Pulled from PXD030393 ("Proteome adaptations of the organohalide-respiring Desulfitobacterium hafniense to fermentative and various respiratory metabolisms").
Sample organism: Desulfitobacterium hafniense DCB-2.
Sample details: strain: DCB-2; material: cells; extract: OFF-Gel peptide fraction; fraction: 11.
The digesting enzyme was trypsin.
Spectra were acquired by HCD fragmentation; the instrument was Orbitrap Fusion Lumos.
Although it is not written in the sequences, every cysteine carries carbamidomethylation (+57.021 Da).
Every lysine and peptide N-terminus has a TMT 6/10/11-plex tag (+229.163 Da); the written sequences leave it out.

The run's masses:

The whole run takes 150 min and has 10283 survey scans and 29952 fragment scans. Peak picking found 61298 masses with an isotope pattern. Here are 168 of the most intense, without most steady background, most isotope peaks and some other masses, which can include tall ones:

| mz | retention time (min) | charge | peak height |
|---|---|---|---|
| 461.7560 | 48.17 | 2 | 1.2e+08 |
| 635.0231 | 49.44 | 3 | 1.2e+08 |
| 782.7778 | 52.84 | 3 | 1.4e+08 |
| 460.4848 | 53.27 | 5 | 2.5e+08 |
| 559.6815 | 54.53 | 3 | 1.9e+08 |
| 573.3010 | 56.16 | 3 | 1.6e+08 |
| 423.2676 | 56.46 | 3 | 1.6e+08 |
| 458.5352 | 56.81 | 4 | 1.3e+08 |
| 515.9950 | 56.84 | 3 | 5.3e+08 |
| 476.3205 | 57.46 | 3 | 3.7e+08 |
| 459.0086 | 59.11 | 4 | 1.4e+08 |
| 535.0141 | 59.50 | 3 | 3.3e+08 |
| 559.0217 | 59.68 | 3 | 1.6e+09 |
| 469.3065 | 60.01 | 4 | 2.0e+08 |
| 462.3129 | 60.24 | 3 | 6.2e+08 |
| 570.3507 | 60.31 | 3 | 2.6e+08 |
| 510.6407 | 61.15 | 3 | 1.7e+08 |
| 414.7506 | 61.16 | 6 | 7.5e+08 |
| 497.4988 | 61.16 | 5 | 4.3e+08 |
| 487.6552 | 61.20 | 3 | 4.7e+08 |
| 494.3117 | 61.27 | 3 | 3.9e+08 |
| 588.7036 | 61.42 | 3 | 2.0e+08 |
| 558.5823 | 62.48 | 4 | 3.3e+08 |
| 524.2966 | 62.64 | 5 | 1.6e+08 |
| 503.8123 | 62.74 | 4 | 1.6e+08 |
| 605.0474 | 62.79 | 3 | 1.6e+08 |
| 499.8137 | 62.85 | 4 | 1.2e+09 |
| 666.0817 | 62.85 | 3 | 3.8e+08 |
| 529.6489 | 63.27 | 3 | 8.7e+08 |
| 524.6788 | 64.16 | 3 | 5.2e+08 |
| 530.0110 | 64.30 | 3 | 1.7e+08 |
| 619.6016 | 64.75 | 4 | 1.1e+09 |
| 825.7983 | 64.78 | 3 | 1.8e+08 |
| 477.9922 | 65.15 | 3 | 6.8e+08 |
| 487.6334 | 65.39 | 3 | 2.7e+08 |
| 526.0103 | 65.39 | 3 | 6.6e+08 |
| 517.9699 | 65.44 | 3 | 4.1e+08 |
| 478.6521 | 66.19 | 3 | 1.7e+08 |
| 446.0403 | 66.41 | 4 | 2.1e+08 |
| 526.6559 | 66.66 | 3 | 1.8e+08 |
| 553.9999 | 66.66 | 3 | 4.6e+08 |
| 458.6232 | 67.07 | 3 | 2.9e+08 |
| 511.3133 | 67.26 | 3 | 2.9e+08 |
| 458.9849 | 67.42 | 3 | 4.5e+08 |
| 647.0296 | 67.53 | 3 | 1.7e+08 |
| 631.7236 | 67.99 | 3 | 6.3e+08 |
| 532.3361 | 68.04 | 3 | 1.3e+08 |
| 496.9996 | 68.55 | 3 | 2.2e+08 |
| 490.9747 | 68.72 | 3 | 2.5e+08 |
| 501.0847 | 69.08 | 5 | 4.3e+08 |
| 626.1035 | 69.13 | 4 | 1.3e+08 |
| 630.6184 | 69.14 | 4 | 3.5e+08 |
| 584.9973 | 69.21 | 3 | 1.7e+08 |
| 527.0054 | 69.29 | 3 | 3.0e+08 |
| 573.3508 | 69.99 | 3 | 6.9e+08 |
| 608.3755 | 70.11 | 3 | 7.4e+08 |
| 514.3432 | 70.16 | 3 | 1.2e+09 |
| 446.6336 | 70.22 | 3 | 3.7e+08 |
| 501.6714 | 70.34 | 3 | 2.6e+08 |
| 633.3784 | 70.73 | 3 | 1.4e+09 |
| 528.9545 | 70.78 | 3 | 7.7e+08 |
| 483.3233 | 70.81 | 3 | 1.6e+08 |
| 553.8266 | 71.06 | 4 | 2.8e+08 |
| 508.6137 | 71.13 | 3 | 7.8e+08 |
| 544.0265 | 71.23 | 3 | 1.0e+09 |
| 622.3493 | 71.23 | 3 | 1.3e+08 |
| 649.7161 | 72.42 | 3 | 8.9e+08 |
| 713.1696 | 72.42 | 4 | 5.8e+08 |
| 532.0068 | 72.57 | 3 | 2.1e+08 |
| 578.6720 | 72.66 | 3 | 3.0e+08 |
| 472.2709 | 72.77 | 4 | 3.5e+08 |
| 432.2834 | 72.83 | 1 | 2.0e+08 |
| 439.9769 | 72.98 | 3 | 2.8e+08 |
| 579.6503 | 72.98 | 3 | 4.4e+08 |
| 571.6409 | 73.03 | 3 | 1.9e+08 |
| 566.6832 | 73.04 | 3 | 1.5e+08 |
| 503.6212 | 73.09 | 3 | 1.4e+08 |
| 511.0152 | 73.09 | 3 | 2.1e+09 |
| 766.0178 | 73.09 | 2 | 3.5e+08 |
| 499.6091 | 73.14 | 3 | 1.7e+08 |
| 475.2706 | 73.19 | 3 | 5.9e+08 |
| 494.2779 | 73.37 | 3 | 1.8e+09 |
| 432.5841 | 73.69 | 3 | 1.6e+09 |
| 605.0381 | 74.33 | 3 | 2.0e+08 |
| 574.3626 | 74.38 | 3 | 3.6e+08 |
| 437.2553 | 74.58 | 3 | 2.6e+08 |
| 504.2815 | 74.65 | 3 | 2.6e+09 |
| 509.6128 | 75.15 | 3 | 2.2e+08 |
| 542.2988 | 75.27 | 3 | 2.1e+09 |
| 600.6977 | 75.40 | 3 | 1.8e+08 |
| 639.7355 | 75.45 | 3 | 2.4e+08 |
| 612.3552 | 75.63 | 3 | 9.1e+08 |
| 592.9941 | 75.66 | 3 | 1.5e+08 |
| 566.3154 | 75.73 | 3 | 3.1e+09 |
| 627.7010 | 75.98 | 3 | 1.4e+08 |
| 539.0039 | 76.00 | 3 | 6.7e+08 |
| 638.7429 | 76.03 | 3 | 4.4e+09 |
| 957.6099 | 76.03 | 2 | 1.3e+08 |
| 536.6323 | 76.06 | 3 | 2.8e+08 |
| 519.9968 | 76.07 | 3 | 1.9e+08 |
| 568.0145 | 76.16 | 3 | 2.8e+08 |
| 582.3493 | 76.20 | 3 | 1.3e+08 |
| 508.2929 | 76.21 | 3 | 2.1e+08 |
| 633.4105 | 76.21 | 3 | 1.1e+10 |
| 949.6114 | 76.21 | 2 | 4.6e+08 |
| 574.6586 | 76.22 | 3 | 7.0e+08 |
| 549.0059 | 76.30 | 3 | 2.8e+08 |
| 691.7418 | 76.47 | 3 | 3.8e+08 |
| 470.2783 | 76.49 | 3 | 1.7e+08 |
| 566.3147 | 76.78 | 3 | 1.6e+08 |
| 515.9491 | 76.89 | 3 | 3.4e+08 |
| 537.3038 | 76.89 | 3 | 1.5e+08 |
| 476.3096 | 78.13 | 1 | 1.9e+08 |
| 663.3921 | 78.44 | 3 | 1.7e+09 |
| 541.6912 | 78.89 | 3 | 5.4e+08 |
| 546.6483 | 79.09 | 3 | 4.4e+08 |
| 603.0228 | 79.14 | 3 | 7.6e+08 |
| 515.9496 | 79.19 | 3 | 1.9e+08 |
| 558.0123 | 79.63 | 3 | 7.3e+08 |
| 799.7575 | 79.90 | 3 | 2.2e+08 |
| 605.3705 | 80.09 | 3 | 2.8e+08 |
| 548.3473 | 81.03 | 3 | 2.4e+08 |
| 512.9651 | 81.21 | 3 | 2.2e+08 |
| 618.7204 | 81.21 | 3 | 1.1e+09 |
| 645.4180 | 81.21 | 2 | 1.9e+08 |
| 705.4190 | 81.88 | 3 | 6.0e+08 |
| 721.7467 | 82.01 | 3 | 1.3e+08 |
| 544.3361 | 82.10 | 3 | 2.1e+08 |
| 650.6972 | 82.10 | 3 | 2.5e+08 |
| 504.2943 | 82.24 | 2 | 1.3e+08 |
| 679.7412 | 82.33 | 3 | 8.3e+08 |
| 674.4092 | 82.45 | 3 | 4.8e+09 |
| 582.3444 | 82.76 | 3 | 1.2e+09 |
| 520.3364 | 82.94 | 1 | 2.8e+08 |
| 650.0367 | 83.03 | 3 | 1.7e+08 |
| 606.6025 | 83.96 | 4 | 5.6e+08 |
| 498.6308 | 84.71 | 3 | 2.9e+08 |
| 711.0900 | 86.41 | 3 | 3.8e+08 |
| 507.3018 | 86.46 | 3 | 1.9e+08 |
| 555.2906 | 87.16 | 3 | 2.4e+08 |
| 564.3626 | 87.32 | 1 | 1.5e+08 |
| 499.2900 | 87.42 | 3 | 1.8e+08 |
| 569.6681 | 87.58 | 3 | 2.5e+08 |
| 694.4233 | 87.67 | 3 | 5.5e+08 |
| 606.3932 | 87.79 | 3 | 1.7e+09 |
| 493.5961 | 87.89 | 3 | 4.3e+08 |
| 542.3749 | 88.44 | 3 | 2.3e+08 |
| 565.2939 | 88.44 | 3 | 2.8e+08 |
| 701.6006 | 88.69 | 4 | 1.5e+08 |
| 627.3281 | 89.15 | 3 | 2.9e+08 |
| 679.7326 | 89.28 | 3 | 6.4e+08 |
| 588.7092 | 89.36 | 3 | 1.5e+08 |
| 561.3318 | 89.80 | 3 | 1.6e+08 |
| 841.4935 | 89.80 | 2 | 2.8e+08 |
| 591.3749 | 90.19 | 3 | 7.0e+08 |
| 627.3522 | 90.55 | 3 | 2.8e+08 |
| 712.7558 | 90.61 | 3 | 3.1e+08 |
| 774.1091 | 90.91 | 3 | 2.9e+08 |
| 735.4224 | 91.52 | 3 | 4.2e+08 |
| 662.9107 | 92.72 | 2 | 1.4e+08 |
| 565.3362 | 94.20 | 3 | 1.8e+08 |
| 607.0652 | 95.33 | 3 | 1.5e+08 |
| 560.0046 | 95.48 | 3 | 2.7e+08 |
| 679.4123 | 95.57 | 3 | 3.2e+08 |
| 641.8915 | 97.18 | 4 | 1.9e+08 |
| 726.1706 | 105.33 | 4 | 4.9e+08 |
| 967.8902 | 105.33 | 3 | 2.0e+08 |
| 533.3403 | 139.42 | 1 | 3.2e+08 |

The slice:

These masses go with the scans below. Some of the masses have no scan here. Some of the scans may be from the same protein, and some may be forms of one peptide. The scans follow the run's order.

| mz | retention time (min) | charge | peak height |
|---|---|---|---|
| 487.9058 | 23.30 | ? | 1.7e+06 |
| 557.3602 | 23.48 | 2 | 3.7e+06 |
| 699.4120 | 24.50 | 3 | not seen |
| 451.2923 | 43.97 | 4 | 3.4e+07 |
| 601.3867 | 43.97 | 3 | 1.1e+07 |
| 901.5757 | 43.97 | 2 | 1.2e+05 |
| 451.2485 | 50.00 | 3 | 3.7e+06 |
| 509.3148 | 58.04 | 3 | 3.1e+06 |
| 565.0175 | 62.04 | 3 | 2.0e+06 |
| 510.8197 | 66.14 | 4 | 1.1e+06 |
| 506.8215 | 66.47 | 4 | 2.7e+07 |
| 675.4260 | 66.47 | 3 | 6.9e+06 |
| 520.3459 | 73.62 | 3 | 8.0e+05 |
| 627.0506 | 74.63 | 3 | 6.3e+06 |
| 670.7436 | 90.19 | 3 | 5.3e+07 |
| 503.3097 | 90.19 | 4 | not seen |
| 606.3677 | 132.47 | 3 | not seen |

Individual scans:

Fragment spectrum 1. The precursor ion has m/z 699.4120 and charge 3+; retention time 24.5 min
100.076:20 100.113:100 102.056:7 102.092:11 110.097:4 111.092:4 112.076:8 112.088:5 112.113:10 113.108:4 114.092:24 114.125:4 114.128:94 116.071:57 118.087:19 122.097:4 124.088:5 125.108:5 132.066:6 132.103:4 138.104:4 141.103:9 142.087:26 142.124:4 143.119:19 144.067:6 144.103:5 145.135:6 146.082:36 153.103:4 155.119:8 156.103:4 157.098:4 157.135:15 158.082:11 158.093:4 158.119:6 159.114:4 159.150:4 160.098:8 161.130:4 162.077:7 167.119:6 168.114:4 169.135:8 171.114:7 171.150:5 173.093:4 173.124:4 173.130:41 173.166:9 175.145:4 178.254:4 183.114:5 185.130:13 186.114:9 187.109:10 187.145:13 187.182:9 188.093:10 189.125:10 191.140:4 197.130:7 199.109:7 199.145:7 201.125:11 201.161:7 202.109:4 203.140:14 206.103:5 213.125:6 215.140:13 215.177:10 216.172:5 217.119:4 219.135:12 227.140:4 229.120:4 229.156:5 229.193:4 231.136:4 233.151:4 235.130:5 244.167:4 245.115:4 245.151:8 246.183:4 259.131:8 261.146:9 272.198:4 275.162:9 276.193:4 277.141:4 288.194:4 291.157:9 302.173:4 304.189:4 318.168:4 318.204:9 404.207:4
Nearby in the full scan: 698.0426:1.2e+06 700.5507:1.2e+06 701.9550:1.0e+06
Fragment annotation: no ion series assigned
Top hit: unidentified

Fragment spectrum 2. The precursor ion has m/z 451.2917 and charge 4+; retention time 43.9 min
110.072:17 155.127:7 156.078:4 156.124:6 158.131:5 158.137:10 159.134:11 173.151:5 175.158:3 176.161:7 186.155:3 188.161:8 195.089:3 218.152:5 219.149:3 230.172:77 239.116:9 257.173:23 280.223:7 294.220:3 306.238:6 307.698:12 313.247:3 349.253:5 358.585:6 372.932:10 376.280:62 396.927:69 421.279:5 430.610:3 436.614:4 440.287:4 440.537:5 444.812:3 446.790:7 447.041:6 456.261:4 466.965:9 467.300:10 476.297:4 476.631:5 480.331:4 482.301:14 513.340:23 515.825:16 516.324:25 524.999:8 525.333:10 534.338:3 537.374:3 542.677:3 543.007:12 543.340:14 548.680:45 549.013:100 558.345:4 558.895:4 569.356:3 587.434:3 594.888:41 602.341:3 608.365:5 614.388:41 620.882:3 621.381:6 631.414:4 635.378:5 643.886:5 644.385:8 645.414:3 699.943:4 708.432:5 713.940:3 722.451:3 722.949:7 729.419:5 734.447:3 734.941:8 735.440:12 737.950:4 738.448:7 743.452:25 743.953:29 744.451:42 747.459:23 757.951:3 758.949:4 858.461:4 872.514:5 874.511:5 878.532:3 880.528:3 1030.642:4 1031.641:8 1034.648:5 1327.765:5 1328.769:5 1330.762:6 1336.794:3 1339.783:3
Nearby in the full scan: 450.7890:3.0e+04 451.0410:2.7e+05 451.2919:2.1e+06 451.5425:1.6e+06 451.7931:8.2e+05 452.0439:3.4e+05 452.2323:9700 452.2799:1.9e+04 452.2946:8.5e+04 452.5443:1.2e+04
Fragment annotation:
ion	m/z
imm. H	110.072
whole tag	230.172
y2++	257.173
b1++	294.220
y3++	307.698
b3+++	358.585
y1	376.280
b4+++	396.927
b5+++	430.610
parent-H2O++++	446.790
parent-NH3++++	447.041
b6+++	476.297
b6+++ iso1	476.631
y2	513.340
b3++	537.374
b1	587.434
b4++	594.888
KED internal	602.341
y6++	608.365
y3	614.388
b5++	645.414
b6++	713.940
y4	729.419
y5	858.461
Top hit: KKEDTHK - 0.98

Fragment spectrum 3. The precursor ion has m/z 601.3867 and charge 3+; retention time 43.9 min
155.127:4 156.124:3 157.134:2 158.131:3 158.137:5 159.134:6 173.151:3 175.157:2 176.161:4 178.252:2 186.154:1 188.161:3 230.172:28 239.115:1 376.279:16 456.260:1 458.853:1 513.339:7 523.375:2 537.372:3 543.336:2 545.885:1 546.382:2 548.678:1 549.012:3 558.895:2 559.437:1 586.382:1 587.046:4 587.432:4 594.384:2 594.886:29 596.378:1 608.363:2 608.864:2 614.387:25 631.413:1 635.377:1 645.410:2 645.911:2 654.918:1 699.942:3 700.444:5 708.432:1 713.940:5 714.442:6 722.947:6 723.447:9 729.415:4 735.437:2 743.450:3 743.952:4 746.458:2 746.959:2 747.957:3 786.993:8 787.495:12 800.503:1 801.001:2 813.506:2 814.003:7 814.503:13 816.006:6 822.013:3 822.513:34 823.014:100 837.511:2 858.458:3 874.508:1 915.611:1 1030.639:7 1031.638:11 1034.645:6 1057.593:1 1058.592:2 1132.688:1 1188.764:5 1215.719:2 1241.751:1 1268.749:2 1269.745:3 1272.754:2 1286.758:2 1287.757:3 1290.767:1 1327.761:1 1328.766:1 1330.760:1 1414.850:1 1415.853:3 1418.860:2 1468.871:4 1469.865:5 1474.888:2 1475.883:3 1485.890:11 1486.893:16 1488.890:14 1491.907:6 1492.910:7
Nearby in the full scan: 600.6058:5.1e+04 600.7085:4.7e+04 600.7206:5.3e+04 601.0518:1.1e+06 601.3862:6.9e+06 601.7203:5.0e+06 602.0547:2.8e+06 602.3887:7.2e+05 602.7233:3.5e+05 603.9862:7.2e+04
Same neutral mass as scan 2, in a different charge state and at about the same time. The peaks in common include that scan's b5++, b6++, y1, y2, y3, y4, y5 and y6++.
Fragment annotation:
ion	m/z
whole tag	230.172
y1	376.279
y2	513.339
b3++	537.372
a1	559.437
b1	587.432
b4++	594.886
y3-H2O	596.378
y6++	608.363
y6++ iso1	608.864
y3	614.387
b5++	645.410
b5++ iso1	645.911
b6++	713.940
b6++ iso1	714.442
y4	729.415
y5	858.458
b4	1188.764
y6	1215.719
Top hit: KKEDTHK - 0.99

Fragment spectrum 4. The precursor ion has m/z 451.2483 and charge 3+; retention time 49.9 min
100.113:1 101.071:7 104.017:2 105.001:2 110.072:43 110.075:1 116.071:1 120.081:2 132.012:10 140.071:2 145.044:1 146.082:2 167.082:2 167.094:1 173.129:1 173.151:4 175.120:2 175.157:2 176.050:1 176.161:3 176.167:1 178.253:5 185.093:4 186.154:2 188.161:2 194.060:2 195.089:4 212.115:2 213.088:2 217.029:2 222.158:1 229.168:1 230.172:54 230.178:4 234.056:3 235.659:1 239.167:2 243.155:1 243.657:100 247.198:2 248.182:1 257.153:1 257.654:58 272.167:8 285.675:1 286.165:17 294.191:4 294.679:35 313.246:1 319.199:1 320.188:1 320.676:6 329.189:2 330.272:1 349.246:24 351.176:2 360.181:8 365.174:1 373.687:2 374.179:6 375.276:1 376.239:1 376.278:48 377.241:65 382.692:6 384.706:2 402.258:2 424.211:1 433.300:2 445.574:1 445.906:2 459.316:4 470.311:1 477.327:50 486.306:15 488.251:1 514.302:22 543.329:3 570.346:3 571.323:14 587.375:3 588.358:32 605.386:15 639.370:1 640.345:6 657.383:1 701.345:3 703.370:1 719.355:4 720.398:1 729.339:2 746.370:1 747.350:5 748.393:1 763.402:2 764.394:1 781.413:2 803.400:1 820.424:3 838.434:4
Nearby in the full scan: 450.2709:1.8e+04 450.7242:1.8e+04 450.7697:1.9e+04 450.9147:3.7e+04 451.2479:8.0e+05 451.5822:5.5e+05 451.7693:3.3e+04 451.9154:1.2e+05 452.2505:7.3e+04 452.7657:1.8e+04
Fragment annotation: no ion series assigned
Top hit: unknown

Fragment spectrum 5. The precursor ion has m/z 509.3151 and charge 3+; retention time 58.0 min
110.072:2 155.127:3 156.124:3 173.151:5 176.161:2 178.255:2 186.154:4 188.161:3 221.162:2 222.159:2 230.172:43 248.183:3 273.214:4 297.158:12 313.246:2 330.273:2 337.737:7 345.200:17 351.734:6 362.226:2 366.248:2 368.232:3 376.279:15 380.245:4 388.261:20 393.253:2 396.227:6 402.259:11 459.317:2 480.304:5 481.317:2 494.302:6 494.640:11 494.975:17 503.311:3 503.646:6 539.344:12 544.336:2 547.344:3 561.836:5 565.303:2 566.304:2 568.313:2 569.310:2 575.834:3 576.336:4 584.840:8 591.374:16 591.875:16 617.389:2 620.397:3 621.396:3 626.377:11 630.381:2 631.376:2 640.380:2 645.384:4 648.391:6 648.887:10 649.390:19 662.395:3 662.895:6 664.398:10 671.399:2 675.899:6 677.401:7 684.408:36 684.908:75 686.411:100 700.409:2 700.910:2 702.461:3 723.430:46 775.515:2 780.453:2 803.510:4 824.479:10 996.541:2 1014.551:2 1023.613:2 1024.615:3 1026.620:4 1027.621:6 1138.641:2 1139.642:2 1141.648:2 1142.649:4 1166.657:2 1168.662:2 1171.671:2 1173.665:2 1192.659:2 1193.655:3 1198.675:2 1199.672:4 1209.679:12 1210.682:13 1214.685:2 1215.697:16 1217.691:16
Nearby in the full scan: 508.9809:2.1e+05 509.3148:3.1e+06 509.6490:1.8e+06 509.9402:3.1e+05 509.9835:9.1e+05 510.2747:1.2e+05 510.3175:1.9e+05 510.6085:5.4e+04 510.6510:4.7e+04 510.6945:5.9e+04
Fragment annotation:
ion	m/z
whole tag	230.172
b1	345.200
b2++	351.734
y1	376.279
b3-H2O++	393.253
b3++	402.259
b5++	494.302
parent-H2O+++	503.311
parent-H2O+++ iso1	503.646
y2	539.344
b6++	575.834
b6++ iso1	576.336
y6++	591.374
y6++ iso1	591.875
y3	626.377
b2	702.461
y4	723.430
a3	775.515
b3	803.510
y5	824.479
Top hit: DKTPSYK - 0.99

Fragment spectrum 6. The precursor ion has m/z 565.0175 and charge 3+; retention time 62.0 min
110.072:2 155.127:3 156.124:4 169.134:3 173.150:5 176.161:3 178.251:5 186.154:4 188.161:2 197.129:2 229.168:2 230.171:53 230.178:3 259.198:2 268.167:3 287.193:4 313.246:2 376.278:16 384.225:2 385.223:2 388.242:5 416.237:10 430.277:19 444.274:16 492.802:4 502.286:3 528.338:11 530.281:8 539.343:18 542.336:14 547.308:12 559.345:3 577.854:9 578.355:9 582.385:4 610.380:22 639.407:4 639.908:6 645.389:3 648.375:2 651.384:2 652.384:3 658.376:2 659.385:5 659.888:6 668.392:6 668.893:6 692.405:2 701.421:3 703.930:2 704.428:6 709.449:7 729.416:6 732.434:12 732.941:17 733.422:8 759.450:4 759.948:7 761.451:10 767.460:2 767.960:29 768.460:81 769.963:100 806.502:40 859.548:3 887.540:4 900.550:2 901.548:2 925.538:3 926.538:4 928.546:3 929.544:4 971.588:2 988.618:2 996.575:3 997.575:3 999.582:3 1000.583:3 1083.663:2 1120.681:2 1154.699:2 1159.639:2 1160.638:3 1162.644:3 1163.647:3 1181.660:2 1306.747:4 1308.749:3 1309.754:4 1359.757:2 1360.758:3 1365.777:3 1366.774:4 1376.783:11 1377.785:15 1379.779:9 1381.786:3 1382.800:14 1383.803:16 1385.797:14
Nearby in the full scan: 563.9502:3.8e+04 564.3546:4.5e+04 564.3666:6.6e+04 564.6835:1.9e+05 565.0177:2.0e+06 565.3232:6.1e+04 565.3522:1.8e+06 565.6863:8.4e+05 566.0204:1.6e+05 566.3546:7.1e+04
Fragment annotation:
ion	m/z
whole tag	230.171
a1	259.198
PVA internal	268.167
b1	287.193
y1	376.278
a2	388.242
b2	416.237
b4++	444.274
b5++	492.802
a3	502.286
b3	530.281
y2	539.343
b6++	542.336
parent-NH3+++	559.345
b7++	577.854
b7++ iso1	578.355
y6++	582.385
y3	610.380
y7++	639.407
y7++ iso1	639.908
b8++	659.385
b8++ iso1	659.888
y8++	703.930
y4	709.449
y5	806.502
a4	859.548
b4	887.540
b6	1083.663
b7	1154.699
Top hit: GENKPVAYK - 0.99

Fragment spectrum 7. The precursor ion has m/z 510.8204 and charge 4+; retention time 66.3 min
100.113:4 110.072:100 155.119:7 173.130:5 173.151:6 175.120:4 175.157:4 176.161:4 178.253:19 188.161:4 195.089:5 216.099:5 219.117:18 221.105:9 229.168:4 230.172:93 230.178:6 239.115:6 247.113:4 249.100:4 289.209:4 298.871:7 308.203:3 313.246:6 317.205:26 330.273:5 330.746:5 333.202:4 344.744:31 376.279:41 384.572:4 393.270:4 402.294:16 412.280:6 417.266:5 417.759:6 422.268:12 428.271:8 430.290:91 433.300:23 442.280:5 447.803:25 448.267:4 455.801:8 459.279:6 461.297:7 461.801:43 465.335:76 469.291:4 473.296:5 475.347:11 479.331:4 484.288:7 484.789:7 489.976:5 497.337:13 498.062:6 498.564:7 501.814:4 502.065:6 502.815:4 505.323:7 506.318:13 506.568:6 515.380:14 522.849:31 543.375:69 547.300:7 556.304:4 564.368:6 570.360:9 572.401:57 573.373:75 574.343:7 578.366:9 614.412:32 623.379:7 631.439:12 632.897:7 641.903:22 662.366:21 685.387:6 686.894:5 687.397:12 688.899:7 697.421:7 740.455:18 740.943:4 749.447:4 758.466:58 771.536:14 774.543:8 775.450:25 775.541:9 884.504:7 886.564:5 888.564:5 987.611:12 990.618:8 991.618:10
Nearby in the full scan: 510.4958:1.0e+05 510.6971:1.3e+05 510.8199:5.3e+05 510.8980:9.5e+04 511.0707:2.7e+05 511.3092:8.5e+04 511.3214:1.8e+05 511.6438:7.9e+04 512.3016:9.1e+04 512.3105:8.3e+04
Fragment annotation: no ion series assigned
Top hit: no peptide assigned

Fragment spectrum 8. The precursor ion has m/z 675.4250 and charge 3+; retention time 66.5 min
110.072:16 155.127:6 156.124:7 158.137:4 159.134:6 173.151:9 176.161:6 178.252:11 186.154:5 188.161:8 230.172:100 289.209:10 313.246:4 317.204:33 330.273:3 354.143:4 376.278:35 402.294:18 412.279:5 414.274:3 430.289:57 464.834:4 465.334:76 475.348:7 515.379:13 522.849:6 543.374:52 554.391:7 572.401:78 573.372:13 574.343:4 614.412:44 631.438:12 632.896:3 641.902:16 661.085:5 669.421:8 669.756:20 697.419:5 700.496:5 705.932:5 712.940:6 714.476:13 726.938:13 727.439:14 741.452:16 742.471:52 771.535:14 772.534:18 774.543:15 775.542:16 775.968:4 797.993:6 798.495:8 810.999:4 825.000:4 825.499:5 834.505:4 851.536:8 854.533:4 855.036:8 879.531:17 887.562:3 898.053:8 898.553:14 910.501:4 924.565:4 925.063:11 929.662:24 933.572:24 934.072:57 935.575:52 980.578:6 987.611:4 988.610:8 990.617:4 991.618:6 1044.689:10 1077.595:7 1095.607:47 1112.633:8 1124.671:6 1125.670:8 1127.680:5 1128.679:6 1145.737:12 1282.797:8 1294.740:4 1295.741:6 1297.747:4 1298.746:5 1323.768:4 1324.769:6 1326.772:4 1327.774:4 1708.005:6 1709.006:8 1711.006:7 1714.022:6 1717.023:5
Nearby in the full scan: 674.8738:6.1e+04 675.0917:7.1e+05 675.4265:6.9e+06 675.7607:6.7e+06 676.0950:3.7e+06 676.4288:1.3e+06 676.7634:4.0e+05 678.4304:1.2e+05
Fragment annotation:
ion	m/z
imm. H	110.072
whole tag	230.172
a1	289.209
b1	317.204
HTD internal	354.143
y1	376.278
a2	402.294
b2-H2O	412.279
b2	430.289
y4++	465.334
y2	475.348
a3	515.379
y5++	522.849
b3	543.374
y3-H2O	554.391
y3	572.401
y6++	573.372
TDK internal	574.343
b4	614.412
y7-H2O++	632.896
y7++	641.902
parent-H2O+++	669.421
parent-NH3+++	669.756
y8-NH3++	697.419
y8++	705.932
a5	714.476
b9++	726.938
b9++ iso1	727.439
y9++	741.452
b5	742.471
y10++	797.993
y10++ iso1	798.495
b11++	825.000
b11++ iso1	825.499
a6	851.536
y11++	854.533
b6	879.531
y4	929.662
b7	980.578
y5	1044.689
b8-H2O	1077.595
b8	1095.607
y6	1145.737
y7	1282.797
Top hit: SLIAQHTDKPVK - 0.99

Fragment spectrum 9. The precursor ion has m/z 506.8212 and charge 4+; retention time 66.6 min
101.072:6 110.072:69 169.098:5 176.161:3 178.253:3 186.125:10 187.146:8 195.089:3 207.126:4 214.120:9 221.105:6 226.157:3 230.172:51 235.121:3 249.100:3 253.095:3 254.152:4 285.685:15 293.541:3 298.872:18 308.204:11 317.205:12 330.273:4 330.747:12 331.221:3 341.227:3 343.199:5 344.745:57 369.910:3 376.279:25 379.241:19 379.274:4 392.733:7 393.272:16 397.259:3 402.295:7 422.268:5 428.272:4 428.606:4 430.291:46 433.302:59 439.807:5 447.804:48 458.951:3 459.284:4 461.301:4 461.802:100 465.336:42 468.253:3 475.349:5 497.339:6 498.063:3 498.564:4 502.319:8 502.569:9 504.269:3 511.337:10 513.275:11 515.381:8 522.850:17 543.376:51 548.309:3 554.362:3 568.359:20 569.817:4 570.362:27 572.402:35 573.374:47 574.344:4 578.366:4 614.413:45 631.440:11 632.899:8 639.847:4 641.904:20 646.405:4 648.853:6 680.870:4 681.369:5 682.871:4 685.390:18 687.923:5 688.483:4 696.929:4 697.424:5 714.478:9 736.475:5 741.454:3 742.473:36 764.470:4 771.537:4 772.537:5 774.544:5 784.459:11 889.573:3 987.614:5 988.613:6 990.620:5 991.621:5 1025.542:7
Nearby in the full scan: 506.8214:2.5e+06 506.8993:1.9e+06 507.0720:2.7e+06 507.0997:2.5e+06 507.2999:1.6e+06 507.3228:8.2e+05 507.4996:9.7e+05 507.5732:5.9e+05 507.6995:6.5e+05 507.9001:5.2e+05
Same neutral mass as scan 8, in a different charge state and at about the same time. Recurring here: that scan's y1, y2, y3, y4++, y5++, y6++, y7++ and y9++.
Fragment annotation:
ion	m/z
imm. Q	101.072
imm. H	110.072
whole tag	230.172
b1	317.205
y1	376.279
a2	402.295
y7+++	428.272
y7+++ iso1	428.606
b2	430.291
y4++	465.336
y2	475.349
parent-H2O++++	502.319
parent-NH3++++	502.569
a3	515.381
y5++	522.850
b3	543.376
b8++	548.309
y3	572.402
y6++	573.374
TDK internal	574.344
b4	614.413
y7-H2O++	632.899
y7++	641.904
y8-H2O++	696.929
y8-NH3++	697.424
a5	714.478
y9++	741.454
b5	742.473
Top hit: SLIAQHTDKPVK - 0.99

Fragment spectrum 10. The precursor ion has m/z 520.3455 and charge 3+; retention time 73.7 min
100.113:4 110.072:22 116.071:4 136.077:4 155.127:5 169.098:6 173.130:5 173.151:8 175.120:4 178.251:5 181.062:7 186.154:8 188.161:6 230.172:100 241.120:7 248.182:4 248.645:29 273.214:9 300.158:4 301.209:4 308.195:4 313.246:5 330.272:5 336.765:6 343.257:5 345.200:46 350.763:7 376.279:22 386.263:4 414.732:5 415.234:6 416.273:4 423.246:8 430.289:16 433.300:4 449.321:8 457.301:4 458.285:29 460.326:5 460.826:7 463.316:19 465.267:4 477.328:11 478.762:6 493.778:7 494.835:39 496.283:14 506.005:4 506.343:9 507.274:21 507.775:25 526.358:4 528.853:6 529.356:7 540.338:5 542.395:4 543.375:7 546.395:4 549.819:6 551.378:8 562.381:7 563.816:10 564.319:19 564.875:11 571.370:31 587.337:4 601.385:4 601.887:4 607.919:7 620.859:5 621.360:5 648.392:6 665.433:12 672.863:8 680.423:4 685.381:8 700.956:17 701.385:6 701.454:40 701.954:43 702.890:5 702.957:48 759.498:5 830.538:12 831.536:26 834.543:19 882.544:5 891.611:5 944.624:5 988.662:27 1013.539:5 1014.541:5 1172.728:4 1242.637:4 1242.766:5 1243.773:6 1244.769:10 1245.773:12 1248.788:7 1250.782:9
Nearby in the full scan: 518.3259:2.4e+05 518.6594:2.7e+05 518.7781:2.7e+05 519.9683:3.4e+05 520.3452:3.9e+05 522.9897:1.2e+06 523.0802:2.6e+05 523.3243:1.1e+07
Fragment annotation:
ion	m/z
whole tag	230.172
b1	345.200
y1	376.279
a2	430.289
b2	458.285
y2	477.328
y5++	494.835
a3	543.375
y6++	551.378
b3	571.370
y7++	607.919
y4	891.611
y5	988.662
Top hit: DILPGKTK - 0.85

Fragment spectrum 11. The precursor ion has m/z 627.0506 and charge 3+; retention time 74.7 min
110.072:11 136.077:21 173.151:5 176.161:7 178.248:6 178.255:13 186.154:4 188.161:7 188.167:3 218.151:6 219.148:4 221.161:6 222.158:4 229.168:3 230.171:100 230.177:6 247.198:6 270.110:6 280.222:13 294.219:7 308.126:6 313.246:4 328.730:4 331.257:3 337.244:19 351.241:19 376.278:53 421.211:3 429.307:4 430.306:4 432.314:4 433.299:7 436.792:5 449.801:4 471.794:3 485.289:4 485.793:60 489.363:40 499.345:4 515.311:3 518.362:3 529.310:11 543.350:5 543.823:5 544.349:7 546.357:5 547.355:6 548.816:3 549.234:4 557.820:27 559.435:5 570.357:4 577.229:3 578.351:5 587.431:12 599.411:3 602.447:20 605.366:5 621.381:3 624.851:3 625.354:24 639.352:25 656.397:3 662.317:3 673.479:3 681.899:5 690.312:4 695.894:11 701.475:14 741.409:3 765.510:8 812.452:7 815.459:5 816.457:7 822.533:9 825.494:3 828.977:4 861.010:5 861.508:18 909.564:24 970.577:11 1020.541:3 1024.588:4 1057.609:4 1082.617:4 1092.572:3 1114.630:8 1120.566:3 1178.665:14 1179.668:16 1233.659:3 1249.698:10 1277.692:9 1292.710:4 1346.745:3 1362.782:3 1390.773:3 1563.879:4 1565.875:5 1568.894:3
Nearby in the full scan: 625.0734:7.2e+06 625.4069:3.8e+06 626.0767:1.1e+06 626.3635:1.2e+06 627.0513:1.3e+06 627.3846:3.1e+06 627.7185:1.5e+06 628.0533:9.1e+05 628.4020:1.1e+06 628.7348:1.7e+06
Fragment annotation:
ion	m/z
imm. Y	136.077
whole tag	230.171
PGD internal	270.110
b1++	294.219
SGY internal	308.126
b2++	351.241
y1	376.278
SGYL internal	421.211
b5++	485.793
y2	489.363
b6++	529.310
b7-H2O++	548.816
b7++	557.820
a1	559.435
PGDSGY internal	577.229
b1	587.431
y3	602.447
b8++	639.352
a2	673.479
b9++	695.894
b2	701.475
y4	765.510
y5	822.533
y6	909.564
b5	970.577
y7	1024.588
b6	1057.609
b7	1114.630
y9	1178.665
y9 iso1	1179.668
a8	1249.698
b8	1277.692
y10	1292.710
a9	1362.782
b9	1390.773
Top hit: KNPGDSGYLIK - 0.99

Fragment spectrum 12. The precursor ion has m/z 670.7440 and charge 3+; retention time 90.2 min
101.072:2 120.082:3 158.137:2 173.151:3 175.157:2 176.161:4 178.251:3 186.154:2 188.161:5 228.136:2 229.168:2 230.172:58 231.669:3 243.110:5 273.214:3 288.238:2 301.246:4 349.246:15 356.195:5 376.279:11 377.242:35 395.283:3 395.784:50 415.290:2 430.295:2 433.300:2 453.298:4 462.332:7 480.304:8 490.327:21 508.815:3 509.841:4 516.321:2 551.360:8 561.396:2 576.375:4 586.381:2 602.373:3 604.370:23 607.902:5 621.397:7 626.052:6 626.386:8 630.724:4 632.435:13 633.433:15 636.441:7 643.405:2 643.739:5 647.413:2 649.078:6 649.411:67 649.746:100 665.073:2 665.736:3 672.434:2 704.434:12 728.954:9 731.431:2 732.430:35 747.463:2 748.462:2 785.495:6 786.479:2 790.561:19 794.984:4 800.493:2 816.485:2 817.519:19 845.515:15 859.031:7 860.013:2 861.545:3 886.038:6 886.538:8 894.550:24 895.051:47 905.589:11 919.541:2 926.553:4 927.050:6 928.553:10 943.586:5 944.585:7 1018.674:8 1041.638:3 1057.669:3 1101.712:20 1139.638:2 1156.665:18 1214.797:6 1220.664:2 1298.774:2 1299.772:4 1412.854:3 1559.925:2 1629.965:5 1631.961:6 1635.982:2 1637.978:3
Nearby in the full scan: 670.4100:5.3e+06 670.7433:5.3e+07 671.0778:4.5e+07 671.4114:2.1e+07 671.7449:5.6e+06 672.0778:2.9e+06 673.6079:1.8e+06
Fragment annotation:
ion	m/z
imm. Q	101.072
imm. F	120.082
whole tag	230.172
a1	349.246
INQ internal	356.195
y1	376.279
b1	377.242
y3++	395.784
y4++	453.298
a2	462.332
b2	490.327
y5++	509.841
a3	576.375
b3	604.370
LDGK internal	643.405
parent-CH4SO+++	649.411
parent-CH4SO+++ iso1	649.746
parent-NH3+++	665.073
a4	704.434
b4	732.430
y3	790.561
a5	817.519
b5	845.515
y4	905.589
b6-CH4SO	928.553
y5	1018.674
b7-CH4SO	1041.638
y6-CH4SO	1101.712
b8-CH4SO	1156.665
y7-CH4SO	1214.797
b8	1220.664
Top hit: FINQIM(ox)LDGKK - 0.95

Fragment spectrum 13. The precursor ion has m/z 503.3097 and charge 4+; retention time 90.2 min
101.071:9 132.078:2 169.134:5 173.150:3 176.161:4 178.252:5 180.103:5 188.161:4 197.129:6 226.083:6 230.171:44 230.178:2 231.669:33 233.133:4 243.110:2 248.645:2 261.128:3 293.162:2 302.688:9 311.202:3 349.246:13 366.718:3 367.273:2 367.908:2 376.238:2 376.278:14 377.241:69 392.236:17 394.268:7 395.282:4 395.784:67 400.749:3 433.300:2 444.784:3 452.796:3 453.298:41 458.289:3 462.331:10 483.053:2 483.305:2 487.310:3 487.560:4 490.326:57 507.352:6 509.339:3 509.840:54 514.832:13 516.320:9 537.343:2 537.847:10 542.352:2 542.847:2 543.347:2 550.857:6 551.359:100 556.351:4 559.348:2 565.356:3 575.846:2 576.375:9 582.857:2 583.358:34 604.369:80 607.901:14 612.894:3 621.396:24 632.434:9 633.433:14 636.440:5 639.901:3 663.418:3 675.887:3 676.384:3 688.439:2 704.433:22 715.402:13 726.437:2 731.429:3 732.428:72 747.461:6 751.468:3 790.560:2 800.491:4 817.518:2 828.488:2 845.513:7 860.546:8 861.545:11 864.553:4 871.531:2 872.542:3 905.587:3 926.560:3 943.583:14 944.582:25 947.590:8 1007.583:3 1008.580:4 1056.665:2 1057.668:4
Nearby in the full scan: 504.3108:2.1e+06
The same neutral mass as scan 12, in a different charge state and at about the same time. Shared peaks include that scan's b4, b5, y1, y3, y3++, y4, y4++ and y5++.
Fragment annotation:
ion	m/z
imm. Q	101.071
whole tag	230.171
IM(ox)-CO internal	233.133
NQ internal	243.110
IM(ox) internal	261.128
a1	349.246
y2++	367.273
y1	376.278
b1	377.241
y3++	395.784
y4-NH3++	444.784
y4++	453.298
a2	462.331
parent-CH4SO++++	487.310
parent-CH4SO++++ iso1	487.560
b2	490.326
y5++	509.840
y6-CH4SO++	551.359
a3	576.375
y6++	583.358
b3	604.369
y7-CH4SO++	607.901
y7++	639.901
a4	704.433
b4-NH3	715.402
b4	732.428
y3	790.560
a5	817.518
b5-NH3	828.488
b5	845.513
y4	905.587
Top hit: FINQIM(ox)LDGKK - 0.99

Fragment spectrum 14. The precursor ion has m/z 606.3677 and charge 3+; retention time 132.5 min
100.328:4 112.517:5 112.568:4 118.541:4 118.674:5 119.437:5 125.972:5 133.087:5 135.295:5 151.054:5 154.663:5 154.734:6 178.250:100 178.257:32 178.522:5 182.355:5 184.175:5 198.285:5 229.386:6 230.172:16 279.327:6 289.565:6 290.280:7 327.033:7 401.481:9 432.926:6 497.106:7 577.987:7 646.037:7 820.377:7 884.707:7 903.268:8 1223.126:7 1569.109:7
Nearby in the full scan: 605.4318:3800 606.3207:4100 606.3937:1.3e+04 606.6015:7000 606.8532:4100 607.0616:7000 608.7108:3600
Fragment annotation: no ion series assigned
Top hit: unassigned

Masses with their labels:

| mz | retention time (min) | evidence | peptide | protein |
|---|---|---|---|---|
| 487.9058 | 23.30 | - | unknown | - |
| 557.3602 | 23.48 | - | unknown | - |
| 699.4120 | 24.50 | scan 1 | unknown | - |
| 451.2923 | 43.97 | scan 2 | KKEDTHK | rpsG |
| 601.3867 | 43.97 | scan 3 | KKEDTHK | rpsG |
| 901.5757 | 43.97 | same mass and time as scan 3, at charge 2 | KKEDTHK | rpsG |
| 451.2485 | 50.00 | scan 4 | unknown | - |
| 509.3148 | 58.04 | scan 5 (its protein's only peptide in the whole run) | DKTPSYK | Transcriptional regulator, LysR family (B8G0M4) (rests on one peptide) |
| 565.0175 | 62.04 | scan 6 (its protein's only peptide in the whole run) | GENKPVAYK | Type I phosphodiesterase/nucleotide pyrophosphatase (B8G0C6) (rests on one peptide) |
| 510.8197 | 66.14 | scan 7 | unknown | - |
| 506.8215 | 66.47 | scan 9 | SLIAQHTDKPVK | Beta-lactamase domain protein (B8G0S0) |
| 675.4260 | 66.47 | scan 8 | SLIAQHTDKPVK | Beta-lactamase domain protein (B8G0S0) |
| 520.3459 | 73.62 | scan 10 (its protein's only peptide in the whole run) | DILPGKTK | aspS (rests on one peptide) |
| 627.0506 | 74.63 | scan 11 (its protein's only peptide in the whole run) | KNPGDSGYLIK | Capsule synthesis protein CapA domain-containing protein (B8FWZ7) (rests on one peptide) |
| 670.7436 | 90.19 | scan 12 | FINQIM(ox)LDGKK | rpsG |
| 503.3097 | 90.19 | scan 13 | FINQIM(ox)LDGKK | rpsG |
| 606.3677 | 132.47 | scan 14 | unknown | - |

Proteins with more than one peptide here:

- Scans 2, 3, 12 and 13: 2 peptides of Small ribosomal subunit protein uS7 (rpsG, B8G1W2). These scans cover residues 26-36 and 137-143 of its 156 residues.